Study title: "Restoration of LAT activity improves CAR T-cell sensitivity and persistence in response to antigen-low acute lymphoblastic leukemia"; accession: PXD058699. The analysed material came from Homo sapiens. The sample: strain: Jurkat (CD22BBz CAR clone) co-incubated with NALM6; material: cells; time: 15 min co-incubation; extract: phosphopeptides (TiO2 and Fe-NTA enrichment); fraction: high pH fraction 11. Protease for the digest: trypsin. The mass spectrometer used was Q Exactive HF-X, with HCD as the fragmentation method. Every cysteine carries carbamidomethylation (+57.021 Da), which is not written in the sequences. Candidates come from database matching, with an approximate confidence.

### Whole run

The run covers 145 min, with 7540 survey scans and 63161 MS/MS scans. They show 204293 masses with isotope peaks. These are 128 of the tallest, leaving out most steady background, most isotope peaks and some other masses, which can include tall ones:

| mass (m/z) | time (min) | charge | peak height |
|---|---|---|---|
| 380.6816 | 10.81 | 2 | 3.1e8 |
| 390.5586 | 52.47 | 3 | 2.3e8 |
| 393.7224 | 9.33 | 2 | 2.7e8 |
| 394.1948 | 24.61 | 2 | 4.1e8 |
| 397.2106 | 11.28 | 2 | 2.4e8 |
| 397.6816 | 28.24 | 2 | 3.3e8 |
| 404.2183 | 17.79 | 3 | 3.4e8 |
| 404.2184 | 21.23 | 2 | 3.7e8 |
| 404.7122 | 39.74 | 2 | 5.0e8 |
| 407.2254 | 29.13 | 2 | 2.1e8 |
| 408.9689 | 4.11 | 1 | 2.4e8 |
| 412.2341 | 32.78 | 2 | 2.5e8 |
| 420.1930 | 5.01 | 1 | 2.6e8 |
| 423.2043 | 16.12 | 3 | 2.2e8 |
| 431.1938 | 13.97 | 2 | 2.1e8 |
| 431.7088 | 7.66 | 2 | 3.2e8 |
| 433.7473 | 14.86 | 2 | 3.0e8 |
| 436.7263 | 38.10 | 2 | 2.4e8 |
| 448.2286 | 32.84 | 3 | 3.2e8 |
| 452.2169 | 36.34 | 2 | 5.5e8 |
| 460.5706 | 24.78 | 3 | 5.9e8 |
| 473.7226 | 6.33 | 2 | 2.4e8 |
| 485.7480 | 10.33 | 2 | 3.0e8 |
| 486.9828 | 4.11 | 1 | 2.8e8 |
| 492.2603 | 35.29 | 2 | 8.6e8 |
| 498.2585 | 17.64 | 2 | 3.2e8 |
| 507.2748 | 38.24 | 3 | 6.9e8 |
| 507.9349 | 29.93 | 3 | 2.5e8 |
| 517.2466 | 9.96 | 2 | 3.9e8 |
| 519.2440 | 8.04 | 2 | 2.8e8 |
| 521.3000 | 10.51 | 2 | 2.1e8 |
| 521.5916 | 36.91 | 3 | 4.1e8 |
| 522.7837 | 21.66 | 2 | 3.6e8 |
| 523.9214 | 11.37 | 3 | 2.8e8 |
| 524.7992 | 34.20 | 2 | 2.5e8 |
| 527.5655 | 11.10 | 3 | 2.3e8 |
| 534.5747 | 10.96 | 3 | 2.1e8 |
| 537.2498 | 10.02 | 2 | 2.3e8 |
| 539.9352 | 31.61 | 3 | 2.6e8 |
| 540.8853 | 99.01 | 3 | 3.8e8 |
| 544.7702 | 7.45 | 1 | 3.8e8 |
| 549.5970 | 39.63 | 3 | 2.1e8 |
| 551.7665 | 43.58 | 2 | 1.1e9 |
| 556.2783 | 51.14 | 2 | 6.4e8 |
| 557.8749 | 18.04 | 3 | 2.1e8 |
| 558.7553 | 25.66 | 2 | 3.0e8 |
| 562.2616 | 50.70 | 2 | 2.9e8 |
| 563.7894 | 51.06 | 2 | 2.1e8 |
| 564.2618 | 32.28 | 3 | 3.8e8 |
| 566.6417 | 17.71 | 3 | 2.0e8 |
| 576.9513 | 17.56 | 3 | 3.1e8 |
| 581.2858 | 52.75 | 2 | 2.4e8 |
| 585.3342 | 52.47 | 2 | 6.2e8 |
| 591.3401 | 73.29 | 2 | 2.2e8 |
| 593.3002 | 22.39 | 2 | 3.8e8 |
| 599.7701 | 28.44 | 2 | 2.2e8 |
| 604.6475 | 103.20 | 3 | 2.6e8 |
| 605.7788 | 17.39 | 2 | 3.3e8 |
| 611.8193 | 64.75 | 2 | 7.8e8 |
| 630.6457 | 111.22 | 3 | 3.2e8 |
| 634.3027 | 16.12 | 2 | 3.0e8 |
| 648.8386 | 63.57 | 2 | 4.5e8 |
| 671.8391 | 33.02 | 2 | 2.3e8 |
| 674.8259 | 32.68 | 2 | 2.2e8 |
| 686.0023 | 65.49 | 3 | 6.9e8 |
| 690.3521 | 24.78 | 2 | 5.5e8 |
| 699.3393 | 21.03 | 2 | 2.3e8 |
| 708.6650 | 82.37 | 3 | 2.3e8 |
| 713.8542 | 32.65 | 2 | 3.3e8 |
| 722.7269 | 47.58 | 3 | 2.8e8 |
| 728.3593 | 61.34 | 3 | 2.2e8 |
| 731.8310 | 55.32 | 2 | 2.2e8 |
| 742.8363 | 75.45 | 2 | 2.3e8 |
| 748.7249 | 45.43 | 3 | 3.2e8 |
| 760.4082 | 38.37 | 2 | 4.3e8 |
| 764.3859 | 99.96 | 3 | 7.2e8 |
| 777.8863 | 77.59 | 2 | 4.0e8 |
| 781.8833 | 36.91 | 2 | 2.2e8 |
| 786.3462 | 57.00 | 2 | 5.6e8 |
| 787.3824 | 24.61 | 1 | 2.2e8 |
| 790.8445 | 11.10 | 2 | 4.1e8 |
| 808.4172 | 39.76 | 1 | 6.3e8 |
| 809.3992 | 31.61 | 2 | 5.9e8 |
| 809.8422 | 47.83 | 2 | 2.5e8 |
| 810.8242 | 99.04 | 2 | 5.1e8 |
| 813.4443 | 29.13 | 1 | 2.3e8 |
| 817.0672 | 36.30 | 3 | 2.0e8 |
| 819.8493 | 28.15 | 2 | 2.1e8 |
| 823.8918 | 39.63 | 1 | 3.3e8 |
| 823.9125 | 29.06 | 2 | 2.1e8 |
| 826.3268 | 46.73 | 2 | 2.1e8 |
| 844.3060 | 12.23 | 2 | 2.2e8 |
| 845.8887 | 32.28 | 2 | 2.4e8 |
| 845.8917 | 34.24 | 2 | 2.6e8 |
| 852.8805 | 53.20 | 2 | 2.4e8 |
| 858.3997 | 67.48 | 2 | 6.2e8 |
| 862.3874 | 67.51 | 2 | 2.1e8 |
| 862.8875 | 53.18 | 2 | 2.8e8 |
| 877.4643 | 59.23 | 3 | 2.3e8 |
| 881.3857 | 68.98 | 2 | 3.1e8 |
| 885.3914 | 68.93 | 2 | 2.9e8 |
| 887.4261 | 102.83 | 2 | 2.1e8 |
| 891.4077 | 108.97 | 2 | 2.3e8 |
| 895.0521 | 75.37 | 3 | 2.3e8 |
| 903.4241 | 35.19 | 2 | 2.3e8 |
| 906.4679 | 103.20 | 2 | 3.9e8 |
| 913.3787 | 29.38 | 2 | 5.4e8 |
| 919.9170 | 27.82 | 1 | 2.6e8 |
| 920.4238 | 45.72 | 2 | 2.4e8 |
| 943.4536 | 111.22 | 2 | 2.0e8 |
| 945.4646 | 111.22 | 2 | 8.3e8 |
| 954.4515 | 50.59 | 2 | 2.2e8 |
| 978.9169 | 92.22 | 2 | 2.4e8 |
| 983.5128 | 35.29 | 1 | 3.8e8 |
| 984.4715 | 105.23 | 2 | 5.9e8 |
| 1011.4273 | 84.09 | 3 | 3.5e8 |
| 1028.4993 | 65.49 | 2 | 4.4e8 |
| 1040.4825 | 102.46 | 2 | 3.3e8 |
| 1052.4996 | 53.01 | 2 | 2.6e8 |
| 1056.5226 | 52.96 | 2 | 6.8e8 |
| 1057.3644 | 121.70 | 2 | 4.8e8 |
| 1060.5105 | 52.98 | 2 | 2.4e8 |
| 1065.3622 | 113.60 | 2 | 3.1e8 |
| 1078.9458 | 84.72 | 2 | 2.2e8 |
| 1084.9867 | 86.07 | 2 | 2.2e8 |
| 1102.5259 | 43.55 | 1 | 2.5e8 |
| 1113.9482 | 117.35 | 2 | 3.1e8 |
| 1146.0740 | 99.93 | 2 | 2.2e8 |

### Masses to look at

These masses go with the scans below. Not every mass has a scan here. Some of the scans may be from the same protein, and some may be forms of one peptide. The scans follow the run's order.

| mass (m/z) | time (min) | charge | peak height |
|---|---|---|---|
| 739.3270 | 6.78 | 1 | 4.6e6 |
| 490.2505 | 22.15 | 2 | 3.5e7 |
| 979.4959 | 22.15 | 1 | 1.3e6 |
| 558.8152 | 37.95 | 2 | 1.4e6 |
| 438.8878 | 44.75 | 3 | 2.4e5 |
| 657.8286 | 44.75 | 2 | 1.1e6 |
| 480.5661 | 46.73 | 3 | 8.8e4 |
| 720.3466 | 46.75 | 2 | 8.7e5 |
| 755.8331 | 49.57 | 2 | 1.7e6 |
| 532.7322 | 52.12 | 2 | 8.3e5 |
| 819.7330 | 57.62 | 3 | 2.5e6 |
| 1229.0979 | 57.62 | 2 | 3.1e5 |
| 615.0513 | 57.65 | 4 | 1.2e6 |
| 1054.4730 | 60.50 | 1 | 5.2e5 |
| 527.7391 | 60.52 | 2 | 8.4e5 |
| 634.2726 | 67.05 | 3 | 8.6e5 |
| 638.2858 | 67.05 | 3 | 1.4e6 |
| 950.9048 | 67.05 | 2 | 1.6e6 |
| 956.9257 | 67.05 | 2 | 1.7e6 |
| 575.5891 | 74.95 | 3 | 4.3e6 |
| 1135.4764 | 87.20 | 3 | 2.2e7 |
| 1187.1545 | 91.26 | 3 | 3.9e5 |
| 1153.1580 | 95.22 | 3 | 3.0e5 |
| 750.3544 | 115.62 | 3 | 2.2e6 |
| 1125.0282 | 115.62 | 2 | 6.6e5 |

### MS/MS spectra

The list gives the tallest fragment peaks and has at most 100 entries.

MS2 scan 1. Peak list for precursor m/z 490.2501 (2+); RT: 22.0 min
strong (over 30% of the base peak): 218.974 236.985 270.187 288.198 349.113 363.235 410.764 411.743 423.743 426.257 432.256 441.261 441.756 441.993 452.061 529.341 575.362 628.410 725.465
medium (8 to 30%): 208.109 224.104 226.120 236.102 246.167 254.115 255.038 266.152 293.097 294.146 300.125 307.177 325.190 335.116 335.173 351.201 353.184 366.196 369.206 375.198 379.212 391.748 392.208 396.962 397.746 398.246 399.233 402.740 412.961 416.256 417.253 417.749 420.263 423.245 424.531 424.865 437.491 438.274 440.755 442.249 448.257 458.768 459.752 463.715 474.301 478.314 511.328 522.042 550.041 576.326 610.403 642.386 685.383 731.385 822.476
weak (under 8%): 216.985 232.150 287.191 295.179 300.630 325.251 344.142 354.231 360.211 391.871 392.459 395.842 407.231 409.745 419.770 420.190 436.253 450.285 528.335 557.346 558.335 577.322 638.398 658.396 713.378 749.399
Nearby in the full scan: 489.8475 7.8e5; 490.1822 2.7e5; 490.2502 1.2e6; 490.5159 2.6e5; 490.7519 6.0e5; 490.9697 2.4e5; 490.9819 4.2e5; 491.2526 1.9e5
Peak identities:
  288.198 y_2 +HK(+4.03)
  416.256 y_3 +Q
  529.341 y_4 +L
  628.410 y_5 +V
  725.465 y_6 +P
  363.235 y_6(2+)
  255.038 b_2 +SS(+79.97)
  270.187 y_2-H2O
  398.246 y_3-H2O
  399.233 y_3-NH3
  511.328 y_4-H2O
  397.746 y_7-H3PO4(2+)
  254.115 b_3-H3PO4
  353.184 b_4-H3PO4
  731.385 b_7-H3PO4
  366.196 b_7-H3PO4(2+)
  441.261 precursor-H3PO4(2+)
  379.212 internal-LQH
  438.274 internal-PVLQ
First choice: SS(+79.97)PVLQHK(+4.03)
Reliability: confident
Protein: Girdin (CCDC88A, Q3V6T2)

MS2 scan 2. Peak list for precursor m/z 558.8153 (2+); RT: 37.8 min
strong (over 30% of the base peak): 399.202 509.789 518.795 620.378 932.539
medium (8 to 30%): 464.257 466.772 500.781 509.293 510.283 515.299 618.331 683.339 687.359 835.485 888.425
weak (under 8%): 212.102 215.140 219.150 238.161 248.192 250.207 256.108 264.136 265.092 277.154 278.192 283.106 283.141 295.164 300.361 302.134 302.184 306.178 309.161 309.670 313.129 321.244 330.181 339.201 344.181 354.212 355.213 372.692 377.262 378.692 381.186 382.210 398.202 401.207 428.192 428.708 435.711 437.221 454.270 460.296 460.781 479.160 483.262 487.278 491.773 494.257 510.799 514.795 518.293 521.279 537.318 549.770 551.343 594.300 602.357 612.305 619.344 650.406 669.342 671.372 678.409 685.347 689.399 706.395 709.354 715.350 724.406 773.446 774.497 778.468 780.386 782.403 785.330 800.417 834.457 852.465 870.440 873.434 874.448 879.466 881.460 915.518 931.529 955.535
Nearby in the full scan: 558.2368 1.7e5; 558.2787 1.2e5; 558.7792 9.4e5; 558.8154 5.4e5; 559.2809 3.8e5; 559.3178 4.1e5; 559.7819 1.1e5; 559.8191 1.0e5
Peak identities:
  250.207 y_2 +VK(+4.03)
  321.244 y_3 +A
  650.406 y_6 +VTE
  778.468 y_7 +Q
  835.485 y_8 +G
  932.539 y_9 +P
  466.772 y_9(2+)
  515.299 y_10(2+) +P
  915.518 y_9-NH3
  264.136 b_3-H2O
First choice: SPPGQVTEAVK(+4.03)
Reliability: confident
Protein: Aldo-keto reductase family 1 member B1 (AKR1B1, P15121)

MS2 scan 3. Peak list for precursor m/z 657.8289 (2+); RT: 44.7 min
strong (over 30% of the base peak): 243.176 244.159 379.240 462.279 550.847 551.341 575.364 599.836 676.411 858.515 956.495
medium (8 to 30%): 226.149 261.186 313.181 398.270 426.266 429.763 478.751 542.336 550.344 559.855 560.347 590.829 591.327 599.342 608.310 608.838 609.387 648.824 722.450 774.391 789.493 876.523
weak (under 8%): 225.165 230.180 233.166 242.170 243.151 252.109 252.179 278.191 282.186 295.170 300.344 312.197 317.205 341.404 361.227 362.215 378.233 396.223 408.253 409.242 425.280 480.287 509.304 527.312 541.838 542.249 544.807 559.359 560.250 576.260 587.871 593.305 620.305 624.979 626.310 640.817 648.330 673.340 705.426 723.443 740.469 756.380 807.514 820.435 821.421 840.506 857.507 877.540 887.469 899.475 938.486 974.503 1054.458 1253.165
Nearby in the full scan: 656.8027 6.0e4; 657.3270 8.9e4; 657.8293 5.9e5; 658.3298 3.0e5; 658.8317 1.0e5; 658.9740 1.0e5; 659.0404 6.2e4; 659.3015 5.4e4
Peak identities:
  282.186 y_2 +TR(+6.02)
  379.240 y_3 +P
  560.250 y_4 +T(+79.97)
  673.340 y_5 +L
  774.391 y_6 +T
  887.469 y_7 +L
  1054.458 y_8 +S(+79.97)
  261.186 b_2 +QK(+4.03)
  361.227 y_3-H2O
  362.215 y_3-NH3
  462.279 y_4-H3PO4
  542.249 y_4-H2O
  575.364 y_5-H3PO4
  676.411 y_6-H3PO4
  756.380 y_6-H2O
  789.493 y_7-H3PO4
  956.495 y_8-H3PO4
  478.751 y_8-H3PO4(2+)
  544.807 y_9-H3PO4(2+)
  243.176 b_2-H2O
  244.159 b_2-NH3
  608.838 precursor-H3PO4(2+)
  648.824 precursor-H2O(2+)
First choice: QK(+4.03)S(+79.97)LTLT(+79.97)PTR(+6.02)
Reliability: confident
Protein: Girdin (CCDC88A, Q3V6T2)

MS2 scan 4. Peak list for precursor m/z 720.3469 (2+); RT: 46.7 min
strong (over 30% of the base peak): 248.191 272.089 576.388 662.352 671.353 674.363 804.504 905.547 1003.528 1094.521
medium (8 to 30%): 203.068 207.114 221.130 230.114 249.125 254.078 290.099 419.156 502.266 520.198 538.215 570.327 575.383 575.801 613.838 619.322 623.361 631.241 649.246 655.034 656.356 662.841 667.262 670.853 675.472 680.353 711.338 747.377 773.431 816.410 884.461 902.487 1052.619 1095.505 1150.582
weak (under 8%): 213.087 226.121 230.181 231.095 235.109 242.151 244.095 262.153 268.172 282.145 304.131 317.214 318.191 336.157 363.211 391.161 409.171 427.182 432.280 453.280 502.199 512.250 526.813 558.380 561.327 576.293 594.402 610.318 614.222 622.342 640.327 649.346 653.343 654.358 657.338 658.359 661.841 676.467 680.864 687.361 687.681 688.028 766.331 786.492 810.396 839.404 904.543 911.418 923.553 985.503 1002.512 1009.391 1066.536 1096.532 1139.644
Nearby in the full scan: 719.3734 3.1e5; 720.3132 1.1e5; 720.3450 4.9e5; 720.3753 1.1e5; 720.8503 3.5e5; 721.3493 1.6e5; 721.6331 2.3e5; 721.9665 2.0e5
Peak identities:
  248.191 y_2 +PK(+4.03)
  674.363 y_5 +PR(+6.02)S(+79.97)
  773.431 y_6 +V
  902.487 y_7 +E
  1003.528 y_8 +T
  502.266 y_8(2+)
  1150.582 y_9 +F
  575.801 y_9(2+)
  619.322 y_10(2+) +S
  662.841 y_11(2+) +S
  203.068 b_2 +DS
  290.099 b_3 +S
  538.215 b_5 +FT
  667.262 b_6 +E
  766.331 b_7 +V
  230.181 y_2-H2O
  317.214 y_3-H3PO4
  576.388 y_5-H3PO4
  656.356 y_5-H2O
  657.338 y_5-NH3
  804.504 y_7-H3PO4
  884.461 y_7-H2O
  905.547 y_8-H3PO4
  985.503 y_8-H2O
  453.280 y_8-H3PO4(2+)
  1052.619 y_9-H3PO4
  526.813 y_9-H3PO4(2+)
  1139.644 y_10-H3PO4
  570.327 y_10-H3PO4(2+)
  610.318 y_10-H2O(2+)
  613.838 y_11-H3PO4(2+)
  272.089 b_3-H2O
  419.156 b_4-H2O
  520.198 b_5-H2O
  649.246 b_6-H2O
  1094.521 b_10-H3PO4
  671.353 precursor-H3PO4(2+)
  711.338 precursor-H2O(2+)
  207.114 internal-SF-CO
  221.130 internal-FT-CO
  235.109 internal-SF
  249.125 internal-FT
  336.157 internal-SFT
  409.171 internal-PR(+6.02)S(+79.97)-H2O
  427.182 internal-PR(+6.02)S(+79.97)
First choice: DSSFTEVPR(+6.02)S(+79.97)PK(+4.03)
Reliability: confident
Protein: Isoform 2 of Supervillin (SVIL, O95425-2) (or a close relative)

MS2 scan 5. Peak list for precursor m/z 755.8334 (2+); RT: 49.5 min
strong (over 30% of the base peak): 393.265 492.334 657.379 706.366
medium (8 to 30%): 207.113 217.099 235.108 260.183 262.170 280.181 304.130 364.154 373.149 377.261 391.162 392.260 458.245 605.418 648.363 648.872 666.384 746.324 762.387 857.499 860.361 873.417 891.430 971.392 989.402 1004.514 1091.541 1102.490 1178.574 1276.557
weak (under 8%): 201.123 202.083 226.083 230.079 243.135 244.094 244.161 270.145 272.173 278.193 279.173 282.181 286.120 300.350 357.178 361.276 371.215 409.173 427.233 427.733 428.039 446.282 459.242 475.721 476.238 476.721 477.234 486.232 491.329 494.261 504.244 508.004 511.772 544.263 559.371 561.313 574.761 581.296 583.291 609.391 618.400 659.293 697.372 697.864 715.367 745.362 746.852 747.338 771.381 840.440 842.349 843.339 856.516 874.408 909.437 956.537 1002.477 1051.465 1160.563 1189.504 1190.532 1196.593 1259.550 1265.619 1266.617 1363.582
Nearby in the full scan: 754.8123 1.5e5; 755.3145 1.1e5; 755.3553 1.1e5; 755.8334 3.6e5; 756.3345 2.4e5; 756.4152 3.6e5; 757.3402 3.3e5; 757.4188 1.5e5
Peak identities:
  377.261 y_3 +PVR(+6.02)
  544.263 y_4 +S(+79.97)
  659.293 y_5 +D
  746.324 y_6 +S
  860.361 y_7 +N
  989.402 y_8 +E
  1102.490 y_9 +I
  1189.504 y_10 +S
  1276.557 y_11 +S
  1363.582 y_12 +S
  235.108 b_2 +FS
  409.173 b_4 +SS
  446.282 y_4-H3PO4
  561.313 y_5-H3PO4
  762.387 y_7-H3PO4
  842.349 y_7-H2O
  843.339 y_7-NH3
  891.430 y_8-H3PO4
  971.392 y_8-H2O
  1004.514 y_9-H3PO4
  1091.541 y_10-H3PO4
  1178.574 y_11-H3PO4
  1265.619 y_12-H3PO4
  217.099 b_2-H2O
  304.130 b_3-H2O
  391.162 b_4-H2O
  504.244 b_5-H2O
  747.338 b_7-H2O
  207.113 a_2
  357.178 internal-IEN
  1266.617 y_12-H3PO4 iso1
First choice: FSSSIENSDS(+79.97)PVR(+6.02)
Reliability: confident
Protein: Isoform 2 of Supervillin (SVIL, O95425-2) (or a close relative)

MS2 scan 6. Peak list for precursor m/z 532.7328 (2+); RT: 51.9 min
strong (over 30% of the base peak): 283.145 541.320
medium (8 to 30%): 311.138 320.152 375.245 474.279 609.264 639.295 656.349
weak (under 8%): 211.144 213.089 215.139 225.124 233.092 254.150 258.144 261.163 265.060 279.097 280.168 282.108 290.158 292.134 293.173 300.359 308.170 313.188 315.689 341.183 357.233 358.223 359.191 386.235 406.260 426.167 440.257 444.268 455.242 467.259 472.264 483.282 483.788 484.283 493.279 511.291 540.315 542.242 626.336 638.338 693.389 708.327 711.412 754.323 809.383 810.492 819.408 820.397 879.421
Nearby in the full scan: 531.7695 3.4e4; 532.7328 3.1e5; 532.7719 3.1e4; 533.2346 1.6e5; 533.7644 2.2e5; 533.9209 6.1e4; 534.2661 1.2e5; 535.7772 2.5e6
Peak identities:
  375.245 y_3 +PPR(+6.02)
  542.242 y_4 +S(+79.97)
  639.295 y_5 +P
  320.152 y_5(2+)
  754.323 y_6 +D
  311.138 b_2 +FY
  426.167 b_3 +D
  261.163 y_2-NH3
  357.233 y_3-H2O
  444.268 y_4-H3PO4
  541.320 y_5-H3PO4
  656.349 y_6-H3PO4
  819.408 y_7-H3PO4
  283.145 a_2
  213.089 internal-DP
  265.060 internal-PS(+79.97)
  279.097 internal-YD
First choice: FYDPS(+79.97)PPR(+6.02)
Reliability: confident
Protein: Girdin (CCDC88A, Q3V6T2)

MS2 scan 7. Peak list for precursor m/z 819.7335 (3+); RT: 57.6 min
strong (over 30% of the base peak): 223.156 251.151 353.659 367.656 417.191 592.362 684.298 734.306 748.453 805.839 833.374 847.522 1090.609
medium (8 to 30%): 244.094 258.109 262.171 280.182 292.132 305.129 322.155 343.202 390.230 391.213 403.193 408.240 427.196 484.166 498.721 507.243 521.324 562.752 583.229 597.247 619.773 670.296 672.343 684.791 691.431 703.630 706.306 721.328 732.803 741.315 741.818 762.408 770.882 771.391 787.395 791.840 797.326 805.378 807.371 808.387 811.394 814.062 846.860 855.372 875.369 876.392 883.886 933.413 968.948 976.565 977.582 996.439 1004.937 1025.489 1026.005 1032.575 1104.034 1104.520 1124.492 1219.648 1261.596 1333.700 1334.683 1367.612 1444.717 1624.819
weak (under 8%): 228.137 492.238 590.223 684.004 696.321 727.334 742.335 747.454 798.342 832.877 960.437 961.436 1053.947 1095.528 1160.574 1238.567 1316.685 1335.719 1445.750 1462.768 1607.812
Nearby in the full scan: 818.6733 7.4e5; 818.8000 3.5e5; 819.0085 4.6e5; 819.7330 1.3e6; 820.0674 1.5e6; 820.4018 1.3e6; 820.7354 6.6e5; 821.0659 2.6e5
Peak identities:
  280.182 y_2 +EK(+4.03)
  408.240 y_3 +Q
  521.324 y_4 +I
  592.362 y_5 +A
  691.431 y_6 +V
  748.453 y_7 +G
  847.522 y_8 +V
  976.565 y_9 +E
  1090.609 y_10 +N
  1219.648 y_11 +E
  1333.700 y_12 +N
  1624.819 y_14 +YQ
  1104.034 y_19(2+)
  1160.574 y_20(2+) +I
  251.151 b_2 +HI
  597.247 b_5 +DCA
  734.306 b_6 +H
  367.656 b_6(2+)
  833.374 b_7 +V
  417.191 b_7(2+)
  996.439 b_8 +Y
  498.721 b_8(2+)
  1124.492 b_9 +Q
  562.752 b_9(2+)
  619.773 b_10(2+) +N
  684.298 b_11(2+) +E
  741.315 b_12(2+) +N
  805.839 b_13(2+) +E
  855.372 b_14(2+) +V
  883.886 b_15(2+) +G
  933.413 b_16(2+) +V
  1025.489 b_18(2+) +AI
  262.171 y_2-H2O
  390.230 y_3-H2O
  391.213 y_3-NH3
  1444.717 y_13-NH3
  732.803 b_12-NH3(2+)
  797.326 b_13-NH3(2+)
  846.860 b_14-NH3(2+)
  875.369 b_15-NH3(2+)
  223.156 a_2
  706.306 a_6
  805.378 a_7
  814.062 precursor-NH3(3+)
  228.137 internal-GVA
  244.094 internal-NE
  258.109 internal-QE
  292.132 internal-YQ
  484.166 internal-DCAH
  741.818 b_12(2+) iso1
First choice: HIDCAHVYQNENEVGVAIQEK(+4.03)
Reliability: confident
Protein: Aldo-keto reductase family 1 member B1 (AKR1B1, P15121)

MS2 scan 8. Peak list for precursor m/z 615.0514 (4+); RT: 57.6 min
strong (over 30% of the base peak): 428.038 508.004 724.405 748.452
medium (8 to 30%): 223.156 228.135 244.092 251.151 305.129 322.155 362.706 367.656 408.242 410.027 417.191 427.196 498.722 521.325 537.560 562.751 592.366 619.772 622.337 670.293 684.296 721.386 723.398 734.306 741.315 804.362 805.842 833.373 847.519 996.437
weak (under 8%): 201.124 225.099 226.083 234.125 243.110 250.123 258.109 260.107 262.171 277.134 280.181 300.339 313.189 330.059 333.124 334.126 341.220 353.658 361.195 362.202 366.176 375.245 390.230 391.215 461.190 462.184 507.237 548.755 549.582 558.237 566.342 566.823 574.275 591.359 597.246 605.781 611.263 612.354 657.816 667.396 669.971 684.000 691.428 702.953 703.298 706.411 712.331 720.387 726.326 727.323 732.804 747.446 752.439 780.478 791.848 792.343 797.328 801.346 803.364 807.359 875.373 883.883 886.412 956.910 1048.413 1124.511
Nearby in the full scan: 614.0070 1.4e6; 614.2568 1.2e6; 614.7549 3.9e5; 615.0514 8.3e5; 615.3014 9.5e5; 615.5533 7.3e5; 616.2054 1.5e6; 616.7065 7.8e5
The same neutral mass as scan 7, at another charge and at about the same time. Shared peaks include that scan's b_15(2+), y_2, y_3, y_4, y_5, y_6, y_7 and y_8.
Peak identities:
  280.181 y_2 +EK(+4.03)
  408.242 y_3 +Q
  521.325 y_4 +I
  592.366 y_5 +A
  691.428 y_6 +V
  748.452 y_7 +G
  847.519 y_8 +V
  251.151 b_2 +HI
  366.176 b_3 +D
  597.246 b_5 +CA
  734.306 b_6 +H
  367.656 b_6(2+)
  833.373 b_7 +V
  417.191 b_7(2+)
  996.437 b_8 +Y
  498.722 b_8(2+)
  562.751 b_9(2+) +Q
  619.772 b_10(2+) +N
  684.296 b_11(2+) +E
  741.315 b_12(2+) +N
  805.842 b_13(2+) +E
  537.560 b_13(3+)
  883.883 b_15(2+) +VG
  262.171 y_2-H2O
  390.230 y_3-H2O
  391.215 y_3-NH3
  611.263 b_10-NH3(2+)
  732.804 b_12-NH3(2+)
  797.328 b_13-NH3(2+)
  875.373 b_15-NH3(2+)
  223.156 a_2
  228.135 internal-GVA
  313.189 internal-AIQ
  341.220 internal-GVAI
First choice: HIDCAHVYQNENEVGVAIQEK(+4.03)
Reliability: confident
Protein: Aldo-keto reductase family 1 member B1 (AKR1B1, P15121)

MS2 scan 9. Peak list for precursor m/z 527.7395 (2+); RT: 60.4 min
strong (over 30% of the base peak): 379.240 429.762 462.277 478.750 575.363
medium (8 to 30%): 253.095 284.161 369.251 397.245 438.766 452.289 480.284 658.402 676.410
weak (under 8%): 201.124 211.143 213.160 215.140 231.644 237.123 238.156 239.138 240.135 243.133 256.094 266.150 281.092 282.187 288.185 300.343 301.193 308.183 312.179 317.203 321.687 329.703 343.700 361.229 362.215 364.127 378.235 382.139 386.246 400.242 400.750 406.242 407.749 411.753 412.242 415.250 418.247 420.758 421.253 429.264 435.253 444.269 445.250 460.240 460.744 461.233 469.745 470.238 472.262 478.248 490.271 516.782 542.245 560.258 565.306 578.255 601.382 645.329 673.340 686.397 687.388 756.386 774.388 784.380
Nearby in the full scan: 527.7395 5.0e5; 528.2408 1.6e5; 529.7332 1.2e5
Relative to scan 3, this peptide measures about 260.18 Da lighter. The peaks in common include scan 3's y_2, y_3, y_4, y_5 and y_6.
Peak identities:
  282.187 y_2 +TR(+6.02)
  379.240 y_3 +P
  560.258 y_4 +T(+79.97)
  673.340 y_5 +L
  774.388 y_6 +T
  281.092 b_2 +S(+79.97)L
  382.139 b_3 +T
  361.229 y_3-H2O
  362.215 y_3-NH3
  462.277 y_4-H3PO4
  542.245 y_4-H2O
  231.644 y_4-H3PO4(2+)
  575.363 y_5-H3PO4
  288.185 y_5-H3PO4(2+)
  676.410 y_6-H3PO4
  756.386 y_6-H2O
  284.161 b_3-H3PO4
  364.127 b_3-H2O
  397.245 b_4-H3PO4
  578.255 b_5-H3PO4
  253.095 a_2
  478.750 precursor-H3PO4(2+)
  215.140 internal-LT
First choice: S(+79.97)LTLT(+79.97)PTR(+6.02)
Reliability: confident
Protein: Girdin (CCDC88A, Q3V6T2)

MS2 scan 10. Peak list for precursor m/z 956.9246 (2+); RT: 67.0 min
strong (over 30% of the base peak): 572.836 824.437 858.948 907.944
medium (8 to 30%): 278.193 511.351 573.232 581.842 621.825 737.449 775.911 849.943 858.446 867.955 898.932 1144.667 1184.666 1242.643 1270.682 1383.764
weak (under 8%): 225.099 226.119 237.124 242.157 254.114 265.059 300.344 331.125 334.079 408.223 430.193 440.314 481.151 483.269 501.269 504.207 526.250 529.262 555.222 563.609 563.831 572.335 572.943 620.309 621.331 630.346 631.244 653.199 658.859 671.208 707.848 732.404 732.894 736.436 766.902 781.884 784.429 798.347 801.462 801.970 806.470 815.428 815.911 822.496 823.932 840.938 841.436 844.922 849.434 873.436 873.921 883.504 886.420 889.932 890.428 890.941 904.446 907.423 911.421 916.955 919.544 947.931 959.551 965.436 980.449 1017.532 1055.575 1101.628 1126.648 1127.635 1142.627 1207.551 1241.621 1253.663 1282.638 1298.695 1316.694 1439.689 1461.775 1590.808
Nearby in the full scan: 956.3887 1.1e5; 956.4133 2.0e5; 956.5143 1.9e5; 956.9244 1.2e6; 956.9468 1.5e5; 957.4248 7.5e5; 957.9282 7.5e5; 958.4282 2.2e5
Peak identities:
  278.193 y_2 +PR(+6.02)
  440.314 y_3 +R(+6.02)
  511.351 y_4 +A
  737.449 y_6 +PE
  904.446 y_7 +S(+79.97)
  1017.532 y_8 +L
  1242.643 y_10 +PQ
  621.825 y_10(2+)
  707.848 y_12(2+) +GD
  265.059 b_2 +S(+79.97)P
  671.208 b_6
  806.470 y_7-H3PO4
  1144.667 y_10-H3PO4
  572.836 y_10-H3PO4(2+)
  630.346 y_11-H3PO4(2+)
  658.859 y_12-H3PO4(2+)
  775.911 y_14-H3PO4(2+)
  824.437 y_15-H3PO4(2+)
  254.114 b_3-H3PO4
  334.079 b_3-H2O
  481.151 b_4-H2O
  573.232 b_6-H3PO4
  653.199 b_6-H2O
  798.347 b_8-H3PO4
  911.421 b_9-H3PO4
  907.944 precursor-H3PO4(2+)
  226.119 internal-PQ
  504.207 internal-PSFGD
First choice: S(+79.97)PSFGDPQLS(+79.97)PEAR(+6.02)PR(+6.02)
Reliability: confident
Protein: Isoform 2 of Supervillin (SVIL, O95425-2)

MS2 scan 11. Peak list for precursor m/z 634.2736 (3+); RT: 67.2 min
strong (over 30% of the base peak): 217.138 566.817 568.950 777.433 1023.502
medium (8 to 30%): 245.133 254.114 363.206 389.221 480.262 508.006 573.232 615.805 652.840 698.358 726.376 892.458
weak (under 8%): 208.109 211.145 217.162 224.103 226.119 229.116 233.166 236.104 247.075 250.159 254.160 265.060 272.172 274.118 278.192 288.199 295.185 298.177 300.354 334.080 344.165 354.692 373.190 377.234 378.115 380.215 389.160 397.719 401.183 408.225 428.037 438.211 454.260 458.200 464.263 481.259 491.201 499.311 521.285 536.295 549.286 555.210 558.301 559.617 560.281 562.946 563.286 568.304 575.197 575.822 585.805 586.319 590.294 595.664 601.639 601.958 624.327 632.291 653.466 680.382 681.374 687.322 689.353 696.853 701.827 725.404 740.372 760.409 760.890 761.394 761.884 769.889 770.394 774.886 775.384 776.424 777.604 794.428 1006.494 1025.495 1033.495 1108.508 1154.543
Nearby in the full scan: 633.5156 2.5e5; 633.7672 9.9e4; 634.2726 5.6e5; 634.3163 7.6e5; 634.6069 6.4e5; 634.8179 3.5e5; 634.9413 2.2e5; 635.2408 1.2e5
Against scan 10, this peptide measures about 12.04 Da lighter. The peaks in common include that scan's b_2. Moved by the same mass, divided by the ion's charge: scan 10's y_4 to 499.311, y_6 to 725.404, y_10(2+) to 615.805, y_12(2+) to 701.827.
Peak identities:
  272.172 y_2 +PR
  499.311 y_4 +AR
  250.159 y_4(2+)
  725.404 y_6 +PE
  363.206 y_6(2+)
  615.805 y_10(2+)
  701.827 y_12(2+) +GD
  265.060 b_2 +S(+79.97)P
  254.160 y_2-H2O
  354.692 y_6-NH3(2+)
  794.428 y_7-H3PO4
  397.719 y_7-H3PO4(2+)
  454.260 y_8-H3PO4(2+)
  566.817 y_10-H3PO4(2+)
  624.327 y_11-H3PO4(2+)
  652.840 y_12-H3PO4(2+)
  726.376 y_13-H3PO4(2+)
  769.889 y_14-H3PO4(2+)
  254.114 b_3-H3PO4
  334.080 b_3-H2O
  401.183 b_4-H3PO4
  458.200 b_5-H3PO4
  573.232 b_6-H3PO4
  770.394 y_14-H3PO4(2+) iso1
First choice: S(+79.97)PSFGDPQLS(+79.97)PEARPR
Reliability: confident
Protein: Isoform 2 of Supervillin (SVIL, O95425-2)

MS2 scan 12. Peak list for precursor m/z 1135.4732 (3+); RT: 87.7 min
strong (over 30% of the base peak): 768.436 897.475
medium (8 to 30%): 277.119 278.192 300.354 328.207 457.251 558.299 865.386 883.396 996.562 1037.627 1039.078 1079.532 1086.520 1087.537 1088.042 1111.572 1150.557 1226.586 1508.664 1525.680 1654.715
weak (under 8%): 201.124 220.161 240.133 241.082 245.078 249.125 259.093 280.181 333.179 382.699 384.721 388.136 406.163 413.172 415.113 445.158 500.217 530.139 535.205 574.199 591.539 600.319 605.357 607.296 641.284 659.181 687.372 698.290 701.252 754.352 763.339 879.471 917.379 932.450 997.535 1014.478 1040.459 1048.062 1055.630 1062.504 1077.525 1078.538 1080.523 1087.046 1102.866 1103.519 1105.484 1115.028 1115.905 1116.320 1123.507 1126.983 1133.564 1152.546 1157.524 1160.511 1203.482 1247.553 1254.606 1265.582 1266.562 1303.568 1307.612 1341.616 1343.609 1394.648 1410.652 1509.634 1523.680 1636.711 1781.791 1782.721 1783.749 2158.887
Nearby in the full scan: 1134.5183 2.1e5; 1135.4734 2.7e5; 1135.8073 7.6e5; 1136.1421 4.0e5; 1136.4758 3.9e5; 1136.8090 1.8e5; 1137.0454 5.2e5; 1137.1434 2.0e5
Peak identities:
  328.207 y_2 +FR(+6.02)
  457.251 y_3 +E
  558.299 y_4 +T
  768.436 y_6 +PI
  384.721 y_6(2+)
  897.475 y_7 +E
  996.562 y_8 +V
  1111.572 y_9 +D
  1226.586 y_10 +D
  1341.616 y_11 +D
  277.119 b_2 +FE
  406.163 b_3 +E
  535.205 b_4 +E
  754.352 b_6 +SK(+4.03)
  883.396 b_7 +E
  1079.532 b_9 +PV
  1150.557 b_10 +A
  1265.582 b_11 +D
  1394.648 b_12 +E
  1523.680 b_13 +E
  879.471 y_7-H2O
  1410.652 y_12-H3PO4
  1525.680 y_13-H3PO4
  763.339 y_13-H3PO4(2+)
  1654.715 y_14-H3PO4
  1783.749 y_15-H3PO4
  865.386 b_7-H2O
  1062.504 b_9-NH3
  1247.553 b_11-H2O
  249.125 a_2
  220.161 internal-SK(+4.03)
  241.082 internal-EE-H2O
  245.078 internal-DE
  259.093 internal-EE
  388.136 internal-EEE
  445.158 internal-ADEE
First choice: FEEESK(+4.03)EPVADEEEEDS(+79.97)DDDVEPITEFR(+6.02)
Reliability: confident
Protein: Methylosome subunit pICln (CLNS1A, P54105)

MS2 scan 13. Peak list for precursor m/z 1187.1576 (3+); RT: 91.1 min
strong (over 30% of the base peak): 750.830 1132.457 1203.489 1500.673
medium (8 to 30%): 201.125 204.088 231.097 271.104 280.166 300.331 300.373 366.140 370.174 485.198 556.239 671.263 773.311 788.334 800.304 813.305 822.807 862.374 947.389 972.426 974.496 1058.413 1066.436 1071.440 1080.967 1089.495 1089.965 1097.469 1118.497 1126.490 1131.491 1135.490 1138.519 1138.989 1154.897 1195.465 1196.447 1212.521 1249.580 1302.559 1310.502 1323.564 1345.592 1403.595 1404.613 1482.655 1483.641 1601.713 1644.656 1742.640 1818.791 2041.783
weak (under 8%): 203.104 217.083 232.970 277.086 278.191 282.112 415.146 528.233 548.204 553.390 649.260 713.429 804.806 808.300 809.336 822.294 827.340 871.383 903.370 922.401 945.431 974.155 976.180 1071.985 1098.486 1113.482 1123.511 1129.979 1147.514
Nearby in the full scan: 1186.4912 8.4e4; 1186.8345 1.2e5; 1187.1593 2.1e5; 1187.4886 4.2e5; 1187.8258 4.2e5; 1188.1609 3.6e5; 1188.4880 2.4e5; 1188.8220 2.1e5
Peak identities:
  271.104 y_2 +DH
  370.174 y_3 +V
  485.198 y_4 +D
  556.239 y_5 +A
  671.263 y_6 +D
  800.304 y_7 +E
  947.389 y_8 +F
  1132.457 y_10 +GQ
  1203.489 y_11 +A
  1302.559 y_12 +V
  1403.595 y_13 +T
  1500.673 y_14 +P
  750.830 y_14(2+)
  1601.713 y_15 +T
  231.097 b_2 +TE
  788.334 b_6
  903.370 b_7 +D
  1066.436 b_8 +Y
  1195.465 b_9 +E
  1310.502 b_10 +D
  822.294 b_13(2+) +GM(+15.99)E
  1742.640 b_14 +V
  1058.413 y_9-NH3
  1482.655 y_14-H2O
  1483.641 y_14-NH3
  415.146 b_4-H3PO4
  528.233 b_5-H3PO4
  1097.469 b_9-H3PO4
  1212.521 b_10-H3PO4
  773.311 b_13-H3PO4(2+)
  813.305 b_13-H2O(2+)
  1644.656 b_14-H3PO4
  2041.783 b_17-H2O
  1129.979 b_20-H3PO4(2+)
  203.104 a_2
  201.125 internal-TV
  217.083 internal-DT
  277.086 internal-M(+15.99)E
First choice: TEDS(+79.97)IR(+6.02)DYEDGM(+15.99)EVDTTPTVAGQFEDADVDH
Reliability: confident
Protein: Methylosome subunit pICln (CLNS1A, P54105)

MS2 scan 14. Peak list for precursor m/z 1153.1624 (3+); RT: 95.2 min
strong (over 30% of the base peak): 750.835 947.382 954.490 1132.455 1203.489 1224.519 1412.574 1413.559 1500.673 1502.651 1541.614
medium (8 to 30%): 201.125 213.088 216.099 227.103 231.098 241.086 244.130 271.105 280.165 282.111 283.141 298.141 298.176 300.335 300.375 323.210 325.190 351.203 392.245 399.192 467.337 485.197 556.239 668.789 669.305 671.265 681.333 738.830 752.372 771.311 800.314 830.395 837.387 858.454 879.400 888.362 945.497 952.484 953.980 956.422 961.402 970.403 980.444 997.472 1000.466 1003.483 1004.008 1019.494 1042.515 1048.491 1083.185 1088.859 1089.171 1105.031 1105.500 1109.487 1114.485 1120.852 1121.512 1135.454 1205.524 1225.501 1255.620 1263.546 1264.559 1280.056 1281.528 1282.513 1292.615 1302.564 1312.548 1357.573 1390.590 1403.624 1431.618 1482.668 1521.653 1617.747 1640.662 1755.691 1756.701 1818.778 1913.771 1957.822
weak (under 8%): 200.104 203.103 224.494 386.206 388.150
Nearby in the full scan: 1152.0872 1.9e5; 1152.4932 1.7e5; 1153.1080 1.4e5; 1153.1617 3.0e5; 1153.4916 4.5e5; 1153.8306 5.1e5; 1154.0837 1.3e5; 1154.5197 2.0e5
Relative to scan 13, the neutral mass is about 101.99 Da lighter. Shared peaks include scan 13's y_7, y_8, y_10, y_11, y_12, y_13, y_14 and y_14(2+). Moved by the same mass, divided by the ion's charge: scan 13's b_13(2+) to 771.311, b_14 to 1640.662.
Peak identities:
  271.105 y_2 +DH
  485.197 y_4 +DV
  556.239 y_5 +A
  671.265 y_6 +D
  800.314 y_7 +E
  947.382 y_8 +F
  1132.455 y_10 +GQ
  1203.489 y_11 +A
  1302.564 y_12 +V
  1403.624 y_13 +T
  1500.673 y_14 +P
  750.835 y_14(2+)
  231.098 b_2 +TE
  980.444 b_8
  1109.487 b_9 +E
  1224.519 b_10 +D
  1281.528 b_11 +G
  1412.574 b_12 +M
  1541.614 b_13 +E
  771.311 b_13(2+)
  1640.662 b_14 +V
  1755.691 b_15 +D
  1957.822 b_17 +TT
  1482.668 y_14-H2O
  1312.548 y_24-NH3(2+)
  213.088 b_2-H2O
  970.403 b_17-H2O(2+)
  203.103 a_2
  201.125 internal-SI
  280.165 internal-PTV-H2O
  298.176 internal-PTV
  1756.701 b_15 iso1
First choice: TEDSIRDYEDGMEVDTTPTVAGQFEDADVDH
Reliability: confident
Protein: Methylosome subunit pICln (CLNS1A, P54105)

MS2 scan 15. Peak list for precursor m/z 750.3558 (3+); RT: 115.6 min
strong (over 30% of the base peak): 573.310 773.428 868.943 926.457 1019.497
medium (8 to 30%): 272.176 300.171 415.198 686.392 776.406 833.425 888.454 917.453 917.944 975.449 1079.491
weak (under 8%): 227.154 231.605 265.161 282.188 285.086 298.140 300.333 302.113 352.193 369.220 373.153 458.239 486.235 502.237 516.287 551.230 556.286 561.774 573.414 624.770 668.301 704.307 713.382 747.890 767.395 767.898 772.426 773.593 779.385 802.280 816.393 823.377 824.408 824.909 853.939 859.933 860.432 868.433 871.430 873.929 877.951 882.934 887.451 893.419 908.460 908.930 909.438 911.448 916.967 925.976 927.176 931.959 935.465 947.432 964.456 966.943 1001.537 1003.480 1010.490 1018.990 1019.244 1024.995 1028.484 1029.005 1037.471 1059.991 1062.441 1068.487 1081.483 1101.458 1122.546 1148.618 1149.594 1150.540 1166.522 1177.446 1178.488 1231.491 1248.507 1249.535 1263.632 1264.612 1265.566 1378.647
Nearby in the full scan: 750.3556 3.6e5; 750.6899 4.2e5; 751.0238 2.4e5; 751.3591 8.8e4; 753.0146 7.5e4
Peak identities:
  282.188 y_2 +TR(+6.02)
  369.220 y_3 +S
  516.287 y_4 +F
  573.310 y_5 +G
  686.392 y_6 +L
  773.428 y_7 +S
  888.454 y_8 +D
  1001.537 y_9 +L
  1148.618 y_10 +F
  1263.632 y_11 +D
  713.382 y_12(2+) +R(+6.02)
  975.449 y_17(2+)
  1068.487 y_18(2+) +W
  300.171 b_2 +IW
  415.198 b_3 +D
  486.235 b_4 +A
  1101.458 b_9
  551.230 b_9(2+)
  1248.507 b_10 +F
  624.770 b_10(2+)
  265.161 y_2-NH3
  352.193 y_3-NH3
  556.286 y_5-NH3
  871.430 y_8-NH3
  747.890 y_13-H3PO4(2+)
  776.406 y_14-H3PO4(2+)
  816.393 y_14-H2O(2+)
  833.425 y_15-H3PO4(2+)
  868.943 y_16-H3PO4(2+)
  908.930 y_16-H2O(2+)
  926.457 y_17-H3PO4(2+)
  966.943 y_17-NH3(2+)
  1019.497 y_18-H3PO4(2+)
  1003.480 b_9-H3PO4
  502.237 b_9-H3PO4(2+)
  1150.540 b_10-H3PO4
  1231.491 b_10-NH3
  1378.647 b_12-H3PO4
  272.176 a_2
  458.239 a_4
  302.113 internal-WD
  373.153 internal-WDA
  909.438 y_16-H2O(2+) iso1
First choice: IWDANGS(+79.97)R(+6.02)DFLDSLGFSTR(+6.02)
Reliability: confident
Protein: Thymidylate synthase (TYMS, P04818)

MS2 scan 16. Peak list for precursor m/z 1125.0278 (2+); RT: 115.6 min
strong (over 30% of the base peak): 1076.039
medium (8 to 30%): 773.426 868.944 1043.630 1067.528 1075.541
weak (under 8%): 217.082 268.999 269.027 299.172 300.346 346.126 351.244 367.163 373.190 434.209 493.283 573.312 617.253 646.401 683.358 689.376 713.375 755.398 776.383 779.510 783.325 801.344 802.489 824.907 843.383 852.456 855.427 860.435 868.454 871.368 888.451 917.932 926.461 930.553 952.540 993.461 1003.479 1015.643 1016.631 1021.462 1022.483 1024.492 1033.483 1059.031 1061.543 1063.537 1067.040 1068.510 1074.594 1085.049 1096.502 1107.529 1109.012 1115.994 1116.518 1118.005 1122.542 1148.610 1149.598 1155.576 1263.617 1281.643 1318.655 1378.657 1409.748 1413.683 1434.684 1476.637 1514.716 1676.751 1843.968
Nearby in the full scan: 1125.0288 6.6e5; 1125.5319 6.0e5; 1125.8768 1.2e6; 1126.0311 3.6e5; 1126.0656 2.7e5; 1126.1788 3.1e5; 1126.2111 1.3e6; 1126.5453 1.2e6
The same neutral mass as scan 15, at another charge and at about the same time. The peaks in common include that scan's y_5, y_7, y_8, y_10, y_11 and y_12(2+).
Peak identities:
  573.312 y_5
  773.426 y_7 +SL
  888.451 y_8 +D
  1148.610 y_10 +FL
  1263.617 y_11 +D
  713.375 y_12(2+) +R(+6.02)
  917.932 y_16(2+)
  1476.637 b_12
  1676.751 b_14 +SL
  868.944 y_16-H3PO4(2+)
  926.461 y_17-H3PO4(2+)
  1003.479 b_9-H3PO4
  1378.657 b_12-H3PO4
  1076.039 precursor-H3PO4(2+)
  1116.518 precursor-NH3(2+)
First choice: IWDANGS(+79.97)R(+6.02)DFLDSLGFSTR(+6.02)
Reliability: fairly confident
Protein: Thymidylate synthase (TYMS, P04818)

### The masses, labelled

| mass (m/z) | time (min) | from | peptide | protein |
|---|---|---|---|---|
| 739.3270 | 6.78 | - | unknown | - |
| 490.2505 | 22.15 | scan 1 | SS(+79.97)PVLQHK(+4.03) | CCDC88A |
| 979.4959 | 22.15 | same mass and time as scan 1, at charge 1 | SS(+79.97)PVLQHK(+4.03) | CCDC88A |
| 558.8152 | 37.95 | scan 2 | SPPGQVTEAVK(+4.03) | AKR1B1 |
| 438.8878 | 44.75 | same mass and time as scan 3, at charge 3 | QK(+4.03)S(+79.97)LTLT(+79.97)PTR(+6.02) | CCDC88A |
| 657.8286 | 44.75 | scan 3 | QK(+4.03)S(+79.97)LTLT(+79.97)PTR(+6.02) | CCDC88A |
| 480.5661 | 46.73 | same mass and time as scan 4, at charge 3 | DSSFTEVPR(+6.02)S(+79.97)PK(+4.03) | SVIL (or a close relative) |
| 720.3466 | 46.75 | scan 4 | DSSFTEVPR(+6.02)S(+79.97)PK(+4.03) | SVIL (or a close relative) |
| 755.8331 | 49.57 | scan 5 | FSSSIENSDS(+79.97)PVR(+6.02) | SVIL (or a close relative) |
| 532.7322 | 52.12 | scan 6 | FYDPS(+79.97)PPR(+6.02) | CCDC88A |
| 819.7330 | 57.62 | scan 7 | HIDCAHVYQNENEVGVAIQEK(+4.03) | AKR1B1 |
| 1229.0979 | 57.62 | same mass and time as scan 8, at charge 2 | HIDCAHVYQNENEVGVAIQEK(+4.03) | AKR1B1 |
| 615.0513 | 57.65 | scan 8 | HIDCAHVYQNENEVGVAIQEK(+4.03) | AKR1B1 |
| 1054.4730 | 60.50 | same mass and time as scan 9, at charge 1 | S(+79.97)LTLT(+79.97)PTR(+6.02) | CCDC88A |
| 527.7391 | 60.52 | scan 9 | S(+79.97)LTLT(+79.97)PTR(+6.02) | CCDC88A |
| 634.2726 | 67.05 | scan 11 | S(+79.97)PSFGDPQLS(+79.97)PEARPR | SVIL |
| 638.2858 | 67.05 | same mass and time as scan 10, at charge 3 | S(+79.97)PSFGDPQLS(+79.97)PEAR(+6.02)PR(+6.02) | SVIL |
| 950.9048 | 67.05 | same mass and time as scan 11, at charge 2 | S(+79.97)PSFGDPQLS(+79.97)PEARPR | SVIL |
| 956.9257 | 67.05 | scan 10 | S(+79.97)PSFGDPQLS(+79.97)PEAR(+6.02)PR(+6.02) | SVIL |
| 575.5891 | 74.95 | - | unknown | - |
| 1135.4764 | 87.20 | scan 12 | FEEESK(+4.03)EPVADEEEEDS(+79.97)DDDVEPITEFR(+6.02) | CLNS1A |
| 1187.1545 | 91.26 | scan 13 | TEDS(+79.97)IR(+6.02)DYEDGM(+15.99)EVDTTPTVAGQFEDADVDH | CLNS1A |
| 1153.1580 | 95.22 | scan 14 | TEDSIRDYEDGMEVDTTPTVAGQFEDADVDH | CLNS1A |
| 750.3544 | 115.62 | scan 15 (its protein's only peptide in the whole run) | IWDANGS(+79.97)R(+6.02)DFLDSLGFSTR(+6.02) | TYMS (rests on one peptide) |
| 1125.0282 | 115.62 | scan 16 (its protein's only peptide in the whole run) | IWDANGS(+79.97)R(+6.02)DFLDSLGFSTR(+6.02) | TYMS (rests on one peptide) |

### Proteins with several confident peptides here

- Scans 1, 3, 6 and 9: 4 peptides of Girdin (CCDC88A, Q3V6T2). These scans cover residues 1383-1390, 1415-1424 and 1652-1659 of its 1871 residues.
- Scans 2, 7 and 8: 2 peptides of Aldo-keto reductase family 1 member B1 (AKR1B1, P15121). These scans cover residues 23-33 and 42-62 of its 316 residues.
- Scans 4, 5, 10 and 11: 3 peptides of Isoform 2 of Supervillin (SVIL, O95425-2). These scans cover residues 236-247, 261-276 and 485-497 of its 1788 residues. 2 of the peptides could also come from a close relative.
- Scans 12, 13 and 14: 2 peptides of Methylosome subunit pICln (CLNS1A, P54105). These scans cover residues 86-113 and 207-237 of its 237 residues.